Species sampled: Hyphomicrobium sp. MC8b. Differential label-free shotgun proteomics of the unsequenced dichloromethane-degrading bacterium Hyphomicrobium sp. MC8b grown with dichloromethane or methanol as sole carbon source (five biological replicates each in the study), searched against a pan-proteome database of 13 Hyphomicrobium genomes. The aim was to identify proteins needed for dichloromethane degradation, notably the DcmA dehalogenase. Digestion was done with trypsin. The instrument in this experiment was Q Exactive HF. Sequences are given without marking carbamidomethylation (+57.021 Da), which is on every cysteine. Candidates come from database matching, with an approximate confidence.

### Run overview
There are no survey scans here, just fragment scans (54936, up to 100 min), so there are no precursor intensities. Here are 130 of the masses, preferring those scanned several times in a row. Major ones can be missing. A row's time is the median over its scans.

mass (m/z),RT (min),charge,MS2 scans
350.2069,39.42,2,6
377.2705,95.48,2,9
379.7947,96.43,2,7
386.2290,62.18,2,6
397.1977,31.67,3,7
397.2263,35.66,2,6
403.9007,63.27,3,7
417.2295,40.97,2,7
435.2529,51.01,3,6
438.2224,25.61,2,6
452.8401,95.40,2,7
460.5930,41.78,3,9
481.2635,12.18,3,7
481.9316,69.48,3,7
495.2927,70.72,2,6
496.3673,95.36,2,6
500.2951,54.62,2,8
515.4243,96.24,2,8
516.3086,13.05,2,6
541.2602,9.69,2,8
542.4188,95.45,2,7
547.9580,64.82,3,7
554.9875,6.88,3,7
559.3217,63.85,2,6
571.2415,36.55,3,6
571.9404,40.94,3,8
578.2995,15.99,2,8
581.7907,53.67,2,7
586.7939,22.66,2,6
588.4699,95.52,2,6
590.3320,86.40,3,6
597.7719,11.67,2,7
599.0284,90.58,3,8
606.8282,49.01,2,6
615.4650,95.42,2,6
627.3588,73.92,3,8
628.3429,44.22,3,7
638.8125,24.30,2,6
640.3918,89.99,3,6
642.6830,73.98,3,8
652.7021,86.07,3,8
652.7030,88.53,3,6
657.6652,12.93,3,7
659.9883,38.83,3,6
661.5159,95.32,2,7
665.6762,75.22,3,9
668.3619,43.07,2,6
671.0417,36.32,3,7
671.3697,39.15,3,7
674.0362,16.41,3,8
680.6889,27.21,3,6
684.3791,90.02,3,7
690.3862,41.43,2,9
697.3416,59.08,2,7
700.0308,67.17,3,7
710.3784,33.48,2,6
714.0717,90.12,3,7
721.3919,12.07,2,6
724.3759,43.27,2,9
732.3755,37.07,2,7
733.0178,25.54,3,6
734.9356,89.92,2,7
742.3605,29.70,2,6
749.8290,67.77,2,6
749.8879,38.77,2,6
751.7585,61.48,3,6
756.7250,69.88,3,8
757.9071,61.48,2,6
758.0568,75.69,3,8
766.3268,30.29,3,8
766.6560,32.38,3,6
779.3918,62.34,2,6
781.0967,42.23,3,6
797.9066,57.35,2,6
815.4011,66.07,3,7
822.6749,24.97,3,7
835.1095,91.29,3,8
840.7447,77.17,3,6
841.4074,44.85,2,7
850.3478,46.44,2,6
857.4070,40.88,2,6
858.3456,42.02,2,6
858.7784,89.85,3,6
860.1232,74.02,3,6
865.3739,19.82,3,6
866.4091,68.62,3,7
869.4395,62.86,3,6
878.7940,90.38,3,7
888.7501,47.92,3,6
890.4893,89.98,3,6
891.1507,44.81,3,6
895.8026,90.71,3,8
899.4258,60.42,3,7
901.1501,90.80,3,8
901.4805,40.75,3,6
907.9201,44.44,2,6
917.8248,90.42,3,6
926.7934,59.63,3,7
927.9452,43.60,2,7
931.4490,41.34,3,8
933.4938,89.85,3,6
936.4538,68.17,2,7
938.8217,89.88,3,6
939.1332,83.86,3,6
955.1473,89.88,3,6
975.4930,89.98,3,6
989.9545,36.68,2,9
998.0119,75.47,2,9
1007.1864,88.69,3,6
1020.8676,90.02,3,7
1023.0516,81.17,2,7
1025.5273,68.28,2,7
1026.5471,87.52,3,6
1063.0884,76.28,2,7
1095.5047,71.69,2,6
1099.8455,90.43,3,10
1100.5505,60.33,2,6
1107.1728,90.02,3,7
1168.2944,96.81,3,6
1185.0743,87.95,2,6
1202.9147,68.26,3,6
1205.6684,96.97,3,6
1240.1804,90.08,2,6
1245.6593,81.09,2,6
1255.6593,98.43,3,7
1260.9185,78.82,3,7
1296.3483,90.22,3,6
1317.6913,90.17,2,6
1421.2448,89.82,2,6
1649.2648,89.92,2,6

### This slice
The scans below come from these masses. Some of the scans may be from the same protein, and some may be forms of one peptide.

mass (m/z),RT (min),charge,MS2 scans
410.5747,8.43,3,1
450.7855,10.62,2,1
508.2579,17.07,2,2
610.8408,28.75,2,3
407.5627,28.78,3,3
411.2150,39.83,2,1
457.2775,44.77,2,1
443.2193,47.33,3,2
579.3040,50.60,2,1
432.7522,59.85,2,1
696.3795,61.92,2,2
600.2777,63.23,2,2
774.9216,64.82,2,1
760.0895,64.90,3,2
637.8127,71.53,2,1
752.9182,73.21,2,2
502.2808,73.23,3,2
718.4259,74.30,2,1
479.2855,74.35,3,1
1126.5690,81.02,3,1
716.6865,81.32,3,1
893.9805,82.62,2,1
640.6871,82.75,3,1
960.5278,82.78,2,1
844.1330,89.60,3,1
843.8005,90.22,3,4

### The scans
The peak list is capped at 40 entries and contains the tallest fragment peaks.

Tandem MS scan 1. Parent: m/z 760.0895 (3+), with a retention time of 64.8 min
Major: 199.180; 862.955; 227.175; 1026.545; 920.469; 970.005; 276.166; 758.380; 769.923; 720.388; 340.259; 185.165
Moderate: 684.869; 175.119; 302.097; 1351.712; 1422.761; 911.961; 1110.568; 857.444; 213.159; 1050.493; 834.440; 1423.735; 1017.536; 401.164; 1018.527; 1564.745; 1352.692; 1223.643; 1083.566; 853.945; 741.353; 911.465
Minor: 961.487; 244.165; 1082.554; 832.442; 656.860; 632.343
Proposed sequence: IILVDGEVAGALNRVPQAGETR [high, 99%]
From: Glutathione synthetase (gshB, N0BHE8, Hyphomicrobium denitrificans)
Labelled peaks:
175.119: y1+
185.165: LV-CO internal
199.180: a2+
213.159: LV internal
227.175: b2+
276.166: y2+
302.097: DGE internal
340.259: b3+
401.164: VDGE internal
684.869: y13++
720.388: y14++
741.353: y7-NH3+
758.380: y7+
769.923: y15++
834.440: y16++
853.945: y17-H2O++
857.444: y8+
862.955: y17++
911.465: y18-H2O++
911.961: y18-NH3++
920.469: y18++
961.487: y19-NH3++
970.005: y19++
1017.536: y20-H2O++
1026.545: y20++
1110.568: y10-NH3+
1223.643: y11-NH3+
1351.712: y13-NH3+

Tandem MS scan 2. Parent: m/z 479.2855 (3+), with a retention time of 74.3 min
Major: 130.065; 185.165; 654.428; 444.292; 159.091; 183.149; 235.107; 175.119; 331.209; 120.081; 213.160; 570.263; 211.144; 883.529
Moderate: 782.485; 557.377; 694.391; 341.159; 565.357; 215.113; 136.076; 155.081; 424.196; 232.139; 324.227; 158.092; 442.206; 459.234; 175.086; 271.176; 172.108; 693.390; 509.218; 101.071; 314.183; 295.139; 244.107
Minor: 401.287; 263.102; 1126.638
Proposed sequence: no confident match

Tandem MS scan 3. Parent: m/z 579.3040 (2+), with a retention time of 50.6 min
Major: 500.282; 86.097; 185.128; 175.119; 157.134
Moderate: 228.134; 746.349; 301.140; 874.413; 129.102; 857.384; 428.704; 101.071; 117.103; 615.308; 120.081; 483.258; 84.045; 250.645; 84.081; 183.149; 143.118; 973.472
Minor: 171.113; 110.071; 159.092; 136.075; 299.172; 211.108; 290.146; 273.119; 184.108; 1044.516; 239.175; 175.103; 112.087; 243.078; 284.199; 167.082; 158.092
Proposed sequence: IAVQMDPIDR [high, 99%]
From: Glutathione synthetase (gshB, N0BHE8, Hyphomicrobium denitrificans)
Labelled peaks:
84.045: imm(Q-NH3)
86.097: imm(L/I)
101.071: imm(Q)
112.087: imm(R-NH3)
143.118: AV-CO internal
157.134: a2+
158.092: y1-NH3+
171.113: AV internal
175.119: y1+
185.128: b2+
228.134: VQ internal
273.119: y2-NH3+
284.199: b3+
290.146: y2+
299.172: AVQ internal
428.704: y7-H2O++
483.258: y4-NH3+
500.282: y4+
615.308: y5+
746.349: y6+
857.384: y7-NH3+
874.413: y7+
973.472: y8+
1044.516: y9+

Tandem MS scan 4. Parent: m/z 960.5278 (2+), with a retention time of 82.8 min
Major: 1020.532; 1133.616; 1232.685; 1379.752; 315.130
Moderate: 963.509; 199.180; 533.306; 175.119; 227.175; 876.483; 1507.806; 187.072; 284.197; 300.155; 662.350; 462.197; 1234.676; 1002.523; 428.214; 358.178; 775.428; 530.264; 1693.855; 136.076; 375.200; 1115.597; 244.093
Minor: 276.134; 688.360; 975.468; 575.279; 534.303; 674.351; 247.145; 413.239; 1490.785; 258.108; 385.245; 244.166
Proposed sequence: LLGEQFVLGSTIESALSR [high, 99%]
Labelled peaks:
175.119: y1+
187.072: GE internal
199.180: a2+
227.175: b2+
247.145: FV internal
258.108: EQ internal
276.134: QF internal
284.197: b3+
300.155: LGE internal
315.130: GEQ internal
375.200: QFV internal
385.245: a4+
413.239: b4+
428.214: LGEQ internal
462.197: GEQF internal
533.306: y5+
662.350: y6+
688.360: b6+
775.428: y7+
876.483: y8+
963.509: y9+
1002.523: y10-H2O+
1020.532: y10+
1115.597: y11-H2O+
1133.616: y11+
1232.685: y12+
1379.752: y13+
1490.785: y14-NH3+
1507.806: y14+

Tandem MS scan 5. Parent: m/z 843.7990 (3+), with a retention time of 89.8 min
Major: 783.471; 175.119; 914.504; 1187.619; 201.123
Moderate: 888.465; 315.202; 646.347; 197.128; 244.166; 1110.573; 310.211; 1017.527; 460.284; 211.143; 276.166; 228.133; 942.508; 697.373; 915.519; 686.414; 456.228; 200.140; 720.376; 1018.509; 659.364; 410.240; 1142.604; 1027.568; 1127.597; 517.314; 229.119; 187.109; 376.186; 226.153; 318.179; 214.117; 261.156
Proposed sequence: NAPEKLFVLDFLDLMPPTLVTR [fairly high, 90%]
From: Glutathione synthetase (gshB, N0BHE8, Hyphomicrobium denitrificans)
Labelled peaks:
175.119: y1+
201.123: VT internal
229.119: LD internal
261.156: LF internal
276.166: y2+
318.179: b6-H2O++
376.186: LDF internal
686.414: y6+
783.471: y7+
914.504: y8+
1027.568: y9+
1110.573: b10-NH3+
1127.597: b10+
1142.604: y10+

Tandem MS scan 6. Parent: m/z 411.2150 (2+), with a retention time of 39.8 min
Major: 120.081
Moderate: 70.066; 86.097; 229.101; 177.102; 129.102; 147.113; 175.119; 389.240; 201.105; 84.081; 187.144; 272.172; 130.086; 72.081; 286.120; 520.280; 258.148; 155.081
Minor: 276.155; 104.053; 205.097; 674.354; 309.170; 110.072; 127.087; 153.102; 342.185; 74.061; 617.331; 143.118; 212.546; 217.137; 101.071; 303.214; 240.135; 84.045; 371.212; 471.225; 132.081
Proposed sequence: FGPMLEK [high, 99%]
From: Peptidase M75, Imelysin (HYPDE_24053, N0B7J5, Hyphomicrobium denitrificans)
Labelled peaks:
70.066: imm(P)
84.045: imm(E-H2O)
84.081: imm(K-NH3)
86.097: imm(L/I)
104.053: imm(M)
120.081: imm(F)
127.087: GP-CO internal
129.102: y1-H2O+
130.086: y1-NH3+
147.113: y1+
155.081: GP internal
177.102: a2+
201.105: PM-CO internal
205.097: b2+
229.101: PM internal
258.148: y2-H2O+
276.155: y2+
286.120: GPM internal
309.170: y5++
342.185: PML internal
389.240: y3+
471.225: PMLE internal
520.280: y4+
617.331: y5+
674.354: y6+

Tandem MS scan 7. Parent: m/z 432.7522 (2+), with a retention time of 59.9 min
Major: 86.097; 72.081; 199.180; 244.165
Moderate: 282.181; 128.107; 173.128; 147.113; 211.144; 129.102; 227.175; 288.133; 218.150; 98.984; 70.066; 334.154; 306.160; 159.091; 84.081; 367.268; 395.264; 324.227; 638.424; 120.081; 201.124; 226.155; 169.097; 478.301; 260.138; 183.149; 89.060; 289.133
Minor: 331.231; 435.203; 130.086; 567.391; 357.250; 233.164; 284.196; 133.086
Proposed sequence: VTWFIAK [fairly high, 85%]; or other [very low, 15%]
From: Glutamate 5-kinase (proB, A0A1I7MTP0, Hyphomicrobium facile)
Labelled peaks:
72.081: imm(V)
84.081: imm(K-NH3)
86.097: imm(L/I)
120.081: imm(F)
129.102: y1-H2O+
130.086: y1-NH3+
147.113: y1+
159.091: imm(W)
173.128: a2+
201.124: b2+
218.150: y2+
260.138: TW-CO internal
288.133: TW internal
306.160: WF-CO internal
331.231: y3+
334.154: WF internal
435.203: TWF internal
478.301: y4+

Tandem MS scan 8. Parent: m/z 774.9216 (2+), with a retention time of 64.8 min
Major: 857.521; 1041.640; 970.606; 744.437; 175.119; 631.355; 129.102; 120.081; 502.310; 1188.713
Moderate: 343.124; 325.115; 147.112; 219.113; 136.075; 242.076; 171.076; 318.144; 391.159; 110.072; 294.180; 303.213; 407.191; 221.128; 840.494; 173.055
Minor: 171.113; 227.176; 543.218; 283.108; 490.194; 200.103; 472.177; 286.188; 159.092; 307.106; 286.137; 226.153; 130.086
Proposed sequence: GDSTFAILLEAQKR [high, 99%]
From: Glutathione synthetase (gshB, N0BHE8, Hyphomicrobium denitrificans)
Labelled peaks:
120.081: imm(F)
173.055: b2+
175.119: y1+
200.103: AQ internal
219.113: FA internal
227.176: IL internal
242.076: b3-H2O+
286.188: y2-NH3+
303.213: y2+
343.124: b4-H2O+
407.191: STFA internal
490.194: b5-H2O+
502.310: y4+
631.355: y5+
744.437: y6+
840.494: y7-NH3+
857.521: y7+
970.606: y8+
1041.640: y9+
1188.713: y10+

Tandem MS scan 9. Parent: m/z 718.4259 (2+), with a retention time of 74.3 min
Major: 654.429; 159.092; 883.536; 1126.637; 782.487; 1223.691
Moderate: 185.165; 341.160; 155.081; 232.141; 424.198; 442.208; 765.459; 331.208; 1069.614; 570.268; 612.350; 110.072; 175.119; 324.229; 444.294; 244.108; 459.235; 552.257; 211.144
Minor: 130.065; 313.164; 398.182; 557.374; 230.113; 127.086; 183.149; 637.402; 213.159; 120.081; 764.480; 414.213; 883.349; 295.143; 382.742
Proposed sequence: no peptide assigned

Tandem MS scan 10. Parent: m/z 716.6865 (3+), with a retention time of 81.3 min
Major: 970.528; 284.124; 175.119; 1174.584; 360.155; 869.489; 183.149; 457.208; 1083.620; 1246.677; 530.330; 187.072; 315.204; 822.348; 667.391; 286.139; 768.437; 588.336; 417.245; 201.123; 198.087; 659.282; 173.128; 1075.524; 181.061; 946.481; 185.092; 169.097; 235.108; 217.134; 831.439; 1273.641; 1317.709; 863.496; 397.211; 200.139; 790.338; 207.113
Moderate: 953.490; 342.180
Proposed sequence: QDPPFDMAYITTTHLLER [high, 99%]
From: Glutathione synthetase (gshB, N0BHE8, Hyphomicrobium denitrificans)
Labelled peaks:
175.119: y1+
342.180: PPF internal
360.155: PFD internal
417.245: y3+
457.208: DPPF internal
530.330: y4+
659.282: PPFDMA internal
667.391: y5+
768.437: y6+
869.489: y7+
953.490: y8-NH3+
970.528: y8+
1083.620: y9+
1246.677: y10+
1317.709: y11+

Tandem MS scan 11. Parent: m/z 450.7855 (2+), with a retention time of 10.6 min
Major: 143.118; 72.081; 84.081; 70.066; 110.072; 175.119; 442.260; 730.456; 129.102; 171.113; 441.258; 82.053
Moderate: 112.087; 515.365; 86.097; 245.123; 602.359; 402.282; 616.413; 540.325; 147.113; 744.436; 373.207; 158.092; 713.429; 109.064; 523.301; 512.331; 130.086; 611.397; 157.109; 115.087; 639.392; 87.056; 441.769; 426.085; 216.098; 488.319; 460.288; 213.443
Proposed sequence: AVNTIVRK [high, 99%]
From: Large ribosomal subunit protein uL23 (rplW, N0B7F8, Hyphomicrobium denitrificans)
Labelled peaks:
72.081: imm(V)
84.081: imm(K-NH3)
86.097: imm(L/I)
87.056: imm(N)
112.087: imm(R-NH3)
129.102: y1-H2O+
130.086: y1-NH3+
143.118: a2+
147.113: y1+
171.113: b2+
216.098: NT internal
402.282: y3+
515.365: y4+
616.413: y5+
713.429: y6-NH3+
730.456: y6+
Further peaks fit a co-eluting peptide: RGNIVVSR, 2+, precursor 450.77. Ions: y1+ 175.119, b4+ 441.258, y4+ 460.288, b5+ 540.325, b6+ 639.392, y7+ 744.436

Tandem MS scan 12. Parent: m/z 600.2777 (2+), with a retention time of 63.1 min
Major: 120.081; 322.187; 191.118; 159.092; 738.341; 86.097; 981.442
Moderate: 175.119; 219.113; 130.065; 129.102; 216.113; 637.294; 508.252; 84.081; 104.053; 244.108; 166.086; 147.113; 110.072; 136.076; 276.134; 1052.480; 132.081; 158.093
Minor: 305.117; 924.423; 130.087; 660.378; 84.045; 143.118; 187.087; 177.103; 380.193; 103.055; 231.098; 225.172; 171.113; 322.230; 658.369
Proposed sequence: FAGWTEADFR [high, 99%]
From: 2,3,4,5-tetrahydropyridine-2,6-dicarboxylate N-succinyltransferase (dapD, A0A1I7MTI8, Hyphomicrobium facile)
Labelled peaks:
84.045: imm(E-H2O)
120.081: imm(F)
158.093: y1-NH3+
159.092: imm(W)
175.119: y1+
191.118: a2+
216.113: GW-CO internal
219.113: b2+
231.098: TE internal
244.108: GW internal
276.134: b3+
322.187: y2+
508.252: y4+
637.294: y5+
738.341: y6+
924.423: y7+
981.442: y8+
1052.480: y9+

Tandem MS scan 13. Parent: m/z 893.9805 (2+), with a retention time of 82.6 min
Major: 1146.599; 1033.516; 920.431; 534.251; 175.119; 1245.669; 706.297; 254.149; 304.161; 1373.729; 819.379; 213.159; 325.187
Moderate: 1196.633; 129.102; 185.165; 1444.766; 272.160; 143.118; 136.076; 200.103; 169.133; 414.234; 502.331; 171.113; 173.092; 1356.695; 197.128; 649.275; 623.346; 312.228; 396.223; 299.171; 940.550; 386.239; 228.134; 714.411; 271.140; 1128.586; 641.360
Proposed sequence: GLTAAQVLLTLGDTEER [high, 99%]
From: Glutamate 5-kinase (proB, A0A1I7MTP0, Hyphomicrobium facile)
Labelled peaks:
143.118: a2+
171.113: b2+
173.092: TA internal
175.119: y1+
185.165: VL-CO internal
200.103: AQ internal
213.159: VL internal
228.134: QV internal
254.149: b3-H2O+
271.140: AAQ internal
272.160: b3+
299.171: AQV internal
304.161: y2+
325.187: b4-H2O+
386.239: a5+
396.223: b5-H2O+
414.234: b5+
534.251: y4+
641.360: b7+
649.275: y5+
706.297: y6+
819.379: y7+
920.431: y8+
1033.516: y9+
1128.586: y10-H2O+
1146.599: y10+
1245.669: y11+
1356.695: y12-NH3+
1373.729: y12+
1444.766: y13+

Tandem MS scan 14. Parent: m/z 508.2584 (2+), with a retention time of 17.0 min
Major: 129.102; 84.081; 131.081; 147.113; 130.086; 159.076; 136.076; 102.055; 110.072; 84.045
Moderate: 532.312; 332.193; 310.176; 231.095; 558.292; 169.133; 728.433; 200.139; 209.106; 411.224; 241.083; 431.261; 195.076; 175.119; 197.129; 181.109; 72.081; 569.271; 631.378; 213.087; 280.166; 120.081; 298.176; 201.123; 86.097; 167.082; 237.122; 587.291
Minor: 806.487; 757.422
Proposed sequence: EEAKFTYK [high, 99%]
Labelled peaks:
84.045: imm(E-H2O)
84.081: imm(K-NH3)
102.055: a1+
120.081: imm(F)
129.102: y1-H2O+
130.086: y1-NH3+
136.076: imm(Y)
147.113: y1+
231.095: a2+
241.083: b2-H2O+
310.176: y2+
411.224: y3+
558.292: y4+
757.422: y6+

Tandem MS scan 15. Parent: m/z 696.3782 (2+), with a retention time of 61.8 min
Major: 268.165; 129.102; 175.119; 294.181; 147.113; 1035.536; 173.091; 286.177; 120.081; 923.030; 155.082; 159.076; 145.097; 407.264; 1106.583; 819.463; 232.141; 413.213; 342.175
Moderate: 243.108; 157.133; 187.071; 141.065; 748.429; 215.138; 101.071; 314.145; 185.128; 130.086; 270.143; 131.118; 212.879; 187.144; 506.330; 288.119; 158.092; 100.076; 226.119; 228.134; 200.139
Proposed sequence: ATLASEANQVIFK [high, 99%]
From: Large ribosomal subunit protein uL23 (rplW, N0B7F8, Hyphomicrobium denitrificans)
Labelled peaks:
101.071: imm(Q)
120.081: imm(F)
129.102: y1-H2O+
130.086: y1-NH3+
141.065: AS-H2O internal
145.097: a2+
147.113: y1+
155.082: b2-H2O+
157.133: LA-CO internal
159.076: AS internal
173.091: b2+
185.128: LA internal
187.144: TL-CO internal
200.139: QV-CO internal
215.138: TL internal
228.134: QV internal
243.108: NQ internal
268.165: b3-H2O+
286.177: b3+
288.119: ASE internal
294.181: y2+
314.145: ANQ internal
342.175: NQV internal
407.264: y3+
413.213: ANQV internal
506.330: y4+
748.429: y6+
819.463: y7+
1035.536: y9+
1106.583: y10+

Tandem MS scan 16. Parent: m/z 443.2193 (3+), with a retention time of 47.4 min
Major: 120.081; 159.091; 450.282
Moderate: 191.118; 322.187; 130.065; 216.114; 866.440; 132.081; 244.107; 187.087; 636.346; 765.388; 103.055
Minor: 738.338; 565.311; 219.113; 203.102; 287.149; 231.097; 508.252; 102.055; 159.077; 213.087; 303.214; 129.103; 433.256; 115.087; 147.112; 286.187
Against scan 12, the neutral mass is about 128.10 Da heavier. Recurring here: that scan's b2+. Shifted by that mass: scan 12's y1+ to 303.214 (y2+ here), y2+ to 450.282 (y3+ here), y4+ to 636.346 (y5+ here), y5+ to 765.388 (y6+ here), y6+ to 866.440 (y7+ here).
Proposed sequence: FAGWTEADFRK [high, 99%]
From: 2,3,4,5-tetrahydropyridine-2,6-dicarboxylate N-succinyltransferase (dapD, A0A1I7MTI8, Hyphomicrobium facile)
Labelled peaks:
102.055: imm(E)
120.081: imm(F)
129.103: y1-H2O+
147.112: y1+
159.091: imm(W)
191.118: a2+
203.102: TE-CO internal
213.087: TE-H2O internal
216.114: GW-CO internal
219.113: b2+
231.097: TE internal
244.107: GW internal
286.187: y2-NH3+
303.214: y2+
433.256: y3-NH3+
450.282: y3+
565.311: y4+
636.346: y5+
765.388: y6+
866.440: y7+

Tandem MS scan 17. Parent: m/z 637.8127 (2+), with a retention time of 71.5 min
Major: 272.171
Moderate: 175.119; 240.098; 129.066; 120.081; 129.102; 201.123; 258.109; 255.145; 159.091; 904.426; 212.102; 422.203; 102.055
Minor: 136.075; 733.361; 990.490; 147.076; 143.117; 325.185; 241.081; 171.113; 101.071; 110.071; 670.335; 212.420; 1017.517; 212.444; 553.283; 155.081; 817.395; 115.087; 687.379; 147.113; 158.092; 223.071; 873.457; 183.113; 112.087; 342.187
Proposed sequence: EQISFWPDPR [high, 99%]
From: Peptidase M75, Imelysin (HYPDE_24053, N0B7J5, Hyphomicrobium denitrificans)
Labelled peaks:
101.071: imm(Q)
102.055: a1+
112.087: imm(R-NH3)
120.081: imm(F)
158.092: y1-NH3+
159.091: imm(W)
175.119: y1+
183.113: IS-H2O internal
201.123: IS internal
240.098: b2-H2O+
241.081: b2-NH3+
255.145: y2-NH3+
258.109: b2+
272.171: y2+
670.335: y5+
817.395: y6+
904.426: y7+
1017.517: y8+

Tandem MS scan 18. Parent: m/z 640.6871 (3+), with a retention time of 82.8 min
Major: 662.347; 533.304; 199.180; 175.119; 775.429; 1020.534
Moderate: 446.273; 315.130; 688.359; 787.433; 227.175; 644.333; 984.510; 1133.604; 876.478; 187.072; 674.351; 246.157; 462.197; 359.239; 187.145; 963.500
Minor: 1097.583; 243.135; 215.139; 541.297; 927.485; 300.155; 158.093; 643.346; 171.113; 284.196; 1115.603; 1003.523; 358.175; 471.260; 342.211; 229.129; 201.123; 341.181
Same neutral mass as scan 4, in a different charge state and at about the same time. Shared peaks include that scan's y1+, y5+, y6+, y7+, y8+, y9+, y10+ and y11+.
Proposed sequence: LLGEQFVLGSTIESALSR [high, 99%]
Labelled peaks:
158.093: y1-NH3+
171.113: LG internal
175.119: y1+
187.072: GE internal
187.145: TI-CO internal
199.180: a2+
201.123: LS internal
215.139: TI internal
227.175: b2+
243.135: IE internal
284.196: b3+
300.155: LGE internal
315.130: GEQ internal
446.273: y4+
462.197: GEQF internal
533.304: y5+
541.297: b5+
644.333: y6-H2O+
662.347: y6+
688.359: b6+
775.429: y7+
787.433: b7+
876.478: y8+
963.500: y9+
1020.534: y10+
1115.603: y11-H2O+
1133.604: y11+

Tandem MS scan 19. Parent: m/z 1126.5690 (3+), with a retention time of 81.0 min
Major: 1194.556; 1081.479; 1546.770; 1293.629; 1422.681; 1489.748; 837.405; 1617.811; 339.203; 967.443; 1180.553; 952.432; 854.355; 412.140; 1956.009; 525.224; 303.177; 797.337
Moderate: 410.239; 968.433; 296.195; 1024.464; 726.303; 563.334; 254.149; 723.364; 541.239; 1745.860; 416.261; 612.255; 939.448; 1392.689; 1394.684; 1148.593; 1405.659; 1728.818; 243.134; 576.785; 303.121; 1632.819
Proposed sequence: NCHISGGAGIGGVLEPLQAGPVVIEDNCFIGAR [fairly high, 90%]
From: 2,3,4,5-tetrahydropyridine-2,6-dicarboxylate N-succinyltransferase (dapD, A0A1I7MTI8, Hyphomicrobium facile)
Labelled peaks:
243.134: LE internal
254.149: GPV internal
296.195: PVV internal
303.177: y3+
339.203: PLQ internal
410.239: PLQA internal
412.140: b3+
416.261: y4+
525.224: b4+
563.334: y5+
612.255: b5+
723.364: y6+
726.303: b7+
797.337: b8+
837.405: y7+
854.355: b9+
939.448: a10+
952.432: y8+
967.443: b10+
1024.464: b11+
1081.479: b12+
1180.553: b13+
1194.556: y10+
1293.629: b14+
1392.689: y12+
1394.684: a15+
1405.659: b15-NH3+
1422.681: b15+
1489.748: y13+
1546.770: y14+
1617.811: y15+
1632.819: b17+
1745.860: y16+
1956.009: y18+

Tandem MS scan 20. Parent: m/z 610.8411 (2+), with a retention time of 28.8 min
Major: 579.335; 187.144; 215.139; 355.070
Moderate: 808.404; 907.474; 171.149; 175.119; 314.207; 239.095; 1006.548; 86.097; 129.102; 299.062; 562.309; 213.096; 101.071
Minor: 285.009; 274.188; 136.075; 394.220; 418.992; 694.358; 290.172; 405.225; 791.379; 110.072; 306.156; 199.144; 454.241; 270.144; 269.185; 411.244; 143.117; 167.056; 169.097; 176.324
Proposed sequence: TLVVNDPAHVR [high, 99%]
From: Glutathione synthetase (gshB, N0BHE8, Hyphomicrobium denitrificans)
Labelled peaks:
86.097: imm(L/I)
110.072: imm(H)
169.097: PA internal
171.149: VV-CO internal
175.119: y1+
187.144: a2+
199.144: VV internal
215.139: b2+
274.188: y2+
290.172: y5++
306.156: PAH internal
314.207: b3+
394.220: y3-NH3+
405.225: PAHV internal
411.244: y3+
454.241: y8++
562.309: y5-NH3+
579.335: y5+
694.358: y6+
791.379: y7-NH3+
808.404: y7+
907.474: y8+
1006.548: y9+

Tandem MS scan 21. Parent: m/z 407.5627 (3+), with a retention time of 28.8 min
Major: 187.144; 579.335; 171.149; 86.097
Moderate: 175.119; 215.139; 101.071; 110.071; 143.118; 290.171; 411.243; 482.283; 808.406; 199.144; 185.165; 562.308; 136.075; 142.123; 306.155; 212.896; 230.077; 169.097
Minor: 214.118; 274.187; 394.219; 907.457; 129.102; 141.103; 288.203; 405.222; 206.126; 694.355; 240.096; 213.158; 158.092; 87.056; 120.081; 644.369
The same neutral mass as scan 20, at another charge and at about the same time. Recurring here: that scan's b2+, y1+, y2+, y3+, y5+, y5++, y6+ and y7+.
Proposed sequence: TLVVNDPAHVR [high, 99%]
From: Glutathione synthetase (gshB, N0BHE8, Hyphomicrobium denitrificans)
Labelled peaks:
86.097: imm(L/I)
87.056: imm(N)
110.071: imm(H)
141.103: PA-CO internal
158.092: y1-NH3+
169.097: PA internal
171.149: VV-CO internal
175.119: y1+
185.165: LV-CO internal
187.144: a2+
199.144: VV internal
206.126: y3++
213.158: LV internal
214.118: VN internal
215.139: b2+
230.077: ND internal
274.187: y2+
290.171: y5++
306.155: PAH internal
394.219: y3-NH3+
405.222: PAHV internal
411.243: y3+
482.283: y4+
562.308: y5-NH3+
579.335: y5+
694.355: y6+
808.406: y7+

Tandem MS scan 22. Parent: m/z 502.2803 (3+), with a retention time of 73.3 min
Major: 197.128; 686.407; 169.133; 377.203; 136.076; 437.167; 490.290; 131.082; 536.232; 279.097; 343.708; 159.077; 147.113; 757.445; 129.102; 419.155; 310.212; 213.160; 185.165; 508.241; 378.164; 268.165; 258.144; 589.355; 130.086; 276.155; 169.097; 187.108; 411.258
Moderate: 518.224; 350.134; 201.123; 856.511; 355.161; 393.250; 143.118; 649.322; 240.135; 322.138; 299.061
Proposed sequence: SAYDVIVAPVITEK [high, 99%]
From: Large ribosomal subunit protein uL23 (rplW, N0B7F8, Hyphomicrobium denitrificans)
Labelled peaks:
129.102: y1-H2O+
130.086: y1-NH3+
131.082: a2+
136.076: imm(Y)
147.113: y1+
159.077: b2+
169.097: AP internal
169.133: PV-CO internal
185.165: VI-CO internal
197.128: PV internal
213.160: VI internal
258.144: y2-H2O+
268.165: VAP internal
276.155: y2+
279.097: YD internal
310.212: PVI internal
322.138: b3+
343.708: y6++
350.134: AYD internal
377.203: y3+
378.164: YDV internal
411.258: PVIT internal
419.155: b4-H2O+
437.167: b4+
490.290: y4+
508.241: a5+
518.224: b5-H2O+
536.232: b5+
589.355: y5+
649.322: b6+
686.407: y6+
757.445: y7+
856.511: y8+

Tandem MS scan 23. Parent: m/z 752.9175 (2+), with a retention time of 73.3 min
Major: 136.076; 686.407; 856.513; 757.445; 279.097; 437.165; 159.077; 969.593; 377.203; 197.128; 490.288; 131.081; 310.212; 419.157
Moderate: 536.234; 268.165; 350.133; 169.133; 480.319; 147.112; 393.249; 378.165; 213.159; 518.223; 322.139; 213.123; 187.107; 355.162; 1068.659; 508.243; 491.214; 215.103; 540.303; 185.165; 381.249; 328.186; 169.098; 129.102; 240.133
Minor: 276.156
Same neutral mass as scan 22, at another charge and at about the same time. Shared peaks include scan 22's b5+, y1+, y2+, y3+, y4+, y6+, y7+ and y8+.
Proposed sequence: SAYDVIVAPVITEK [high, 99%]
From: Large ribosomal subunit protein uL23 (rplW, N0B7F8, Hyphomicrobium denitrificans)
Labelled peaks:
129.102: y1-H2O+
131.081: a2+
136.076: imm(Y)
147.112: y1+
159.077: b2+
169.098: AP internal
169.133: PV-CO internal
185.165: VI-CO internal
187.107: DV-CO internal
197.128: PV internal
213.159: VI internal
215.103: DV internal
268.165: VAP internal
276.156: y2+
279.097: YD internal
310.212: PVI internal
322.139: b3+
328.186: DVI internal
350.133: AYD internal
377.203: y3+
378.165: YDV internal
381.249: IVAP internal
419.157: b4-H2O+
437.165: b4+
490.288: y4+
508.243: a5+
518.223: b5-H2O+
536.234: b5+
540.303: PVITE internal
686.407: y6+
757.445: y7+
856.513: y8+
969.593: y9+
1068.659: y10+

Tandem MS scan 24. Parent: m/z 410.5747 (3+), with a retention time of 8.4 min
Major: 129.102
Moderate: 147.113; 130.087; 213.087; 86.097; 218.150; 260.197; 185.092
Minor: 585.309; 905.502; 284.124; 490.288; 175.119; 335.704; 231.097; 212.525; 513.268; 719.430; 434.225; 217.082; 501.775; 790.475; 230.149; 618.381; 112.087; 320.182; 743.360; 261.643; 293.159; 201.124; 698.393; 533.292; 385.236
Proposed sequence: VKPDATKTEIK [high, 99%]
From: Large ribosomal subunit protein uL23 (rplW, N0B7F8, Hyphomicrobium denitrificans)
Labelled peaks:
86.097: imm(L/I)
129.102: y1-H2O+
130.087: y1-NH3+
147.113: y1+
260.197: y2+
284.124: PDA internal
490.288: y4+
501.775: y9++
513.268: PDATK internal
618.381: y5+
719.430: y6+
790.475: y7+
905.502: y8+

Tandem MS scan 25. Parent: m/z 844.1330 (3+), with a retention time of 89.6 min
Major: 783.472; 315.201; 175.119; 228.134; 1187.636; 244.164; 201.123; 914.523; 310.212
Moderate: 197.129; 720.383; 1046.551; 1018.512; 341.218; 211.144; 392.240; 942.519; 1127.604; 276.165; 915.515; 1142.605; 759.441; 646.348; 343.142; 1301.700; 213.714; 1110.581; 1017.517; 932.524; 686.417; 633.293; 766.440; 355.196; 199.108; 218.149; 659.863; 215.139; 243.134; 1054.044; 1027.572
Proposed sequence: NAPEKLFVLDFLDLMPPTLVTR with an M+1 precursor [fairly high, 90%]
From: Glutathione synthetase (gshB, N0BHE8, Hyphomicrobium denitrificans)
Labelled peaks:
175.119: y1+
276.165: y2+
355.196: PEK internal
392.240: y7++
686.417: y6+
766.440: y7-NH3+
783.472: y7+
914.523: y8+
1110.581: b10-NH3+
1127.604: b10+
1142.605: y10+

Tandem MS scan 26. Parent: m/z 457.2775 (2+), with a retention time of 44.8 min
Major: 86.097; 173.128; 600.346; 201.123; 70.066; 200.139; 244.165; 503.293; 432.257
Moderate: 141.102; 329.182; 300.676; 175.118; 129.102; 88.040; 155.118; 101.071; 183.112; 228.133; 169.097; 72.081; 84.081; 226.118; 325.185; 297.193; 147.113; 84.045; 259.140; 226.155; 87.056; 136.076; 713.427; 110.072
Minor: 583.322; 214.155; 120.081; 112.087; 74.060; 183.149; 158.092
Proposed sequence: SLLPAGVTR [high, 99%]
From: Glutamate 5-kinase (proB, A0A1I7MTP0, Hyphomicrobium facile)
Labelled peaks:
70.066: imm(P)
72.081: imm(V)
74.060: imm(T)
86.097: imm(L/I)
112.087: imm(R-NH3)
141.102: PA-CO internal
158.092: y1-NH3+
169.097: PA internal
173.128: a2+
175.118: y1+
183.112: b2-H2O+
201.123: b2+
226.118: PAG internal
228.133: AGV internal
259.140: y2-NH3+
300.676: y6++
325.185: PAGV internal
329.182: AGVT internal
432.257: y4+
503.293: y5+
583.322: y6-NH3+
600.346: y6+
713.427: y7+

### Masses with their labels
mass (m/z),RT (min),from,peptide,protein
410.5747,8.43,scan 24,VKPDATKTEIK,rplW
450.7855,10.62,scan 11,AVNTIVRK,rplW
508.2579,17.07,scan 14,EEAKFTYK,-
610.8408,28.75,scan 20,TLVVNDPAHVR,gshB
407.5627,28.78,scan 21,TLVVNDPAHVR,gshB
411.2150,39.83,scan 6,FGPMLEK,"Peptidase M75, Imelysin (N0B7J5)"
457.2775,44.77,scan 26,SLLPAGVTR,proB
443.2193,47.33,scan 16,FAGWTEADFRK,dapD
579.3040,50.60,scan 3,IAVQMDPIDR,gshB
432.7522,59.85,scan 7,VTWFIAK,proB
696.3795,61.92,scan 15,ATLASEANQVIFK,rplW
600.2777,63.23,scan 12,FAGWTEADFR,dapD
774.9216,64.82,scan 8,GDSTFAILLEAQKR,gshB
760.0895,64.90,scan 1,IILVDGEVAGALNRVPQAGETR,gshB
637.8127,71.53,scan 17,EQISFWPDPR,"Peptidase M75, Imelysin (N0B7J5)"
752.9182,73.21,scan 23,SAYDVIVAPVITEK,rplW
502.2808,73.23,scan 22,SAYDVIVAPVITEK,rplW
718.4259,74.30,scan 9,no label,-
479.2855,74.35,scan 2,no label,-
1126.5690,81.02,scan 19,NCHISGGAGIGGVLEPLQAGPVVIEDNCFIGAR,dapD
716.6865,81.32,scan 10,QDPPFDMAYITTTHLLER,gshB
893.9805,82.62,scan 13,GLTAAQVLLTLGDTEER,proB
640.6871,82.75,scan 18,LLGEQFVLGSTIESALSR,-
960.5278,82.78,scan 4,LLGEQFVLGSTIESALSR,-
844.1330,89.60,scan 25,NAPEKLFVLDFLDLMPPTLVTR with an M+1 precursor,gshB
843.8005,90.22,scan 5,NAPEKLFVLDFLDLMPPTLVTR,gshB

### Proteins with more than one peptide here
- Scans 1, 3, 5, 8, 10, 20, 21 and 25: 6 peptides of Glutathione synthetase (gshB, N0BHE8, Hyphomicrobium denitrificans). These scans cover residues 5-14, 19-32, 88-105, 110-142 and 211-232 of its 317 residues.
- Scans 6 and 17: 2 peptides of Peptidase M75, Imelysin (HYPDE_24053, N0B7J5, Hyphomicrobium denitrificans). These scans cover residues 80-86 and 90-99 of its 341 residues.
- Scans 7, 13 and 26: 3 peptides of Glutamate 5-kinase (proB, A0A1I7MTP0, Hyphomicrobium facile). These scans cover residues 113-129, 269-275 and 311-319 of its 386 residues.
- Scans 11, 15, 22, 23 and 24: 4 peptides of Large ribosomal subunit protein uL23 (rplW, N0B7F8, Hyphomicrobium denitrificans). These scans cover residues 6-43 and 56-63 of its 98 residues.
- Scans 12, 16 and 19: 3 peptides of 2,3,4,5-tetrahydropyridine-2,6-dicarboxylate N-succinyltransferase (dapD, A0A1I7MTI8, Hyphomicrobium facile). These scans cover residues 93-103 and 158-190 of its 280 residues.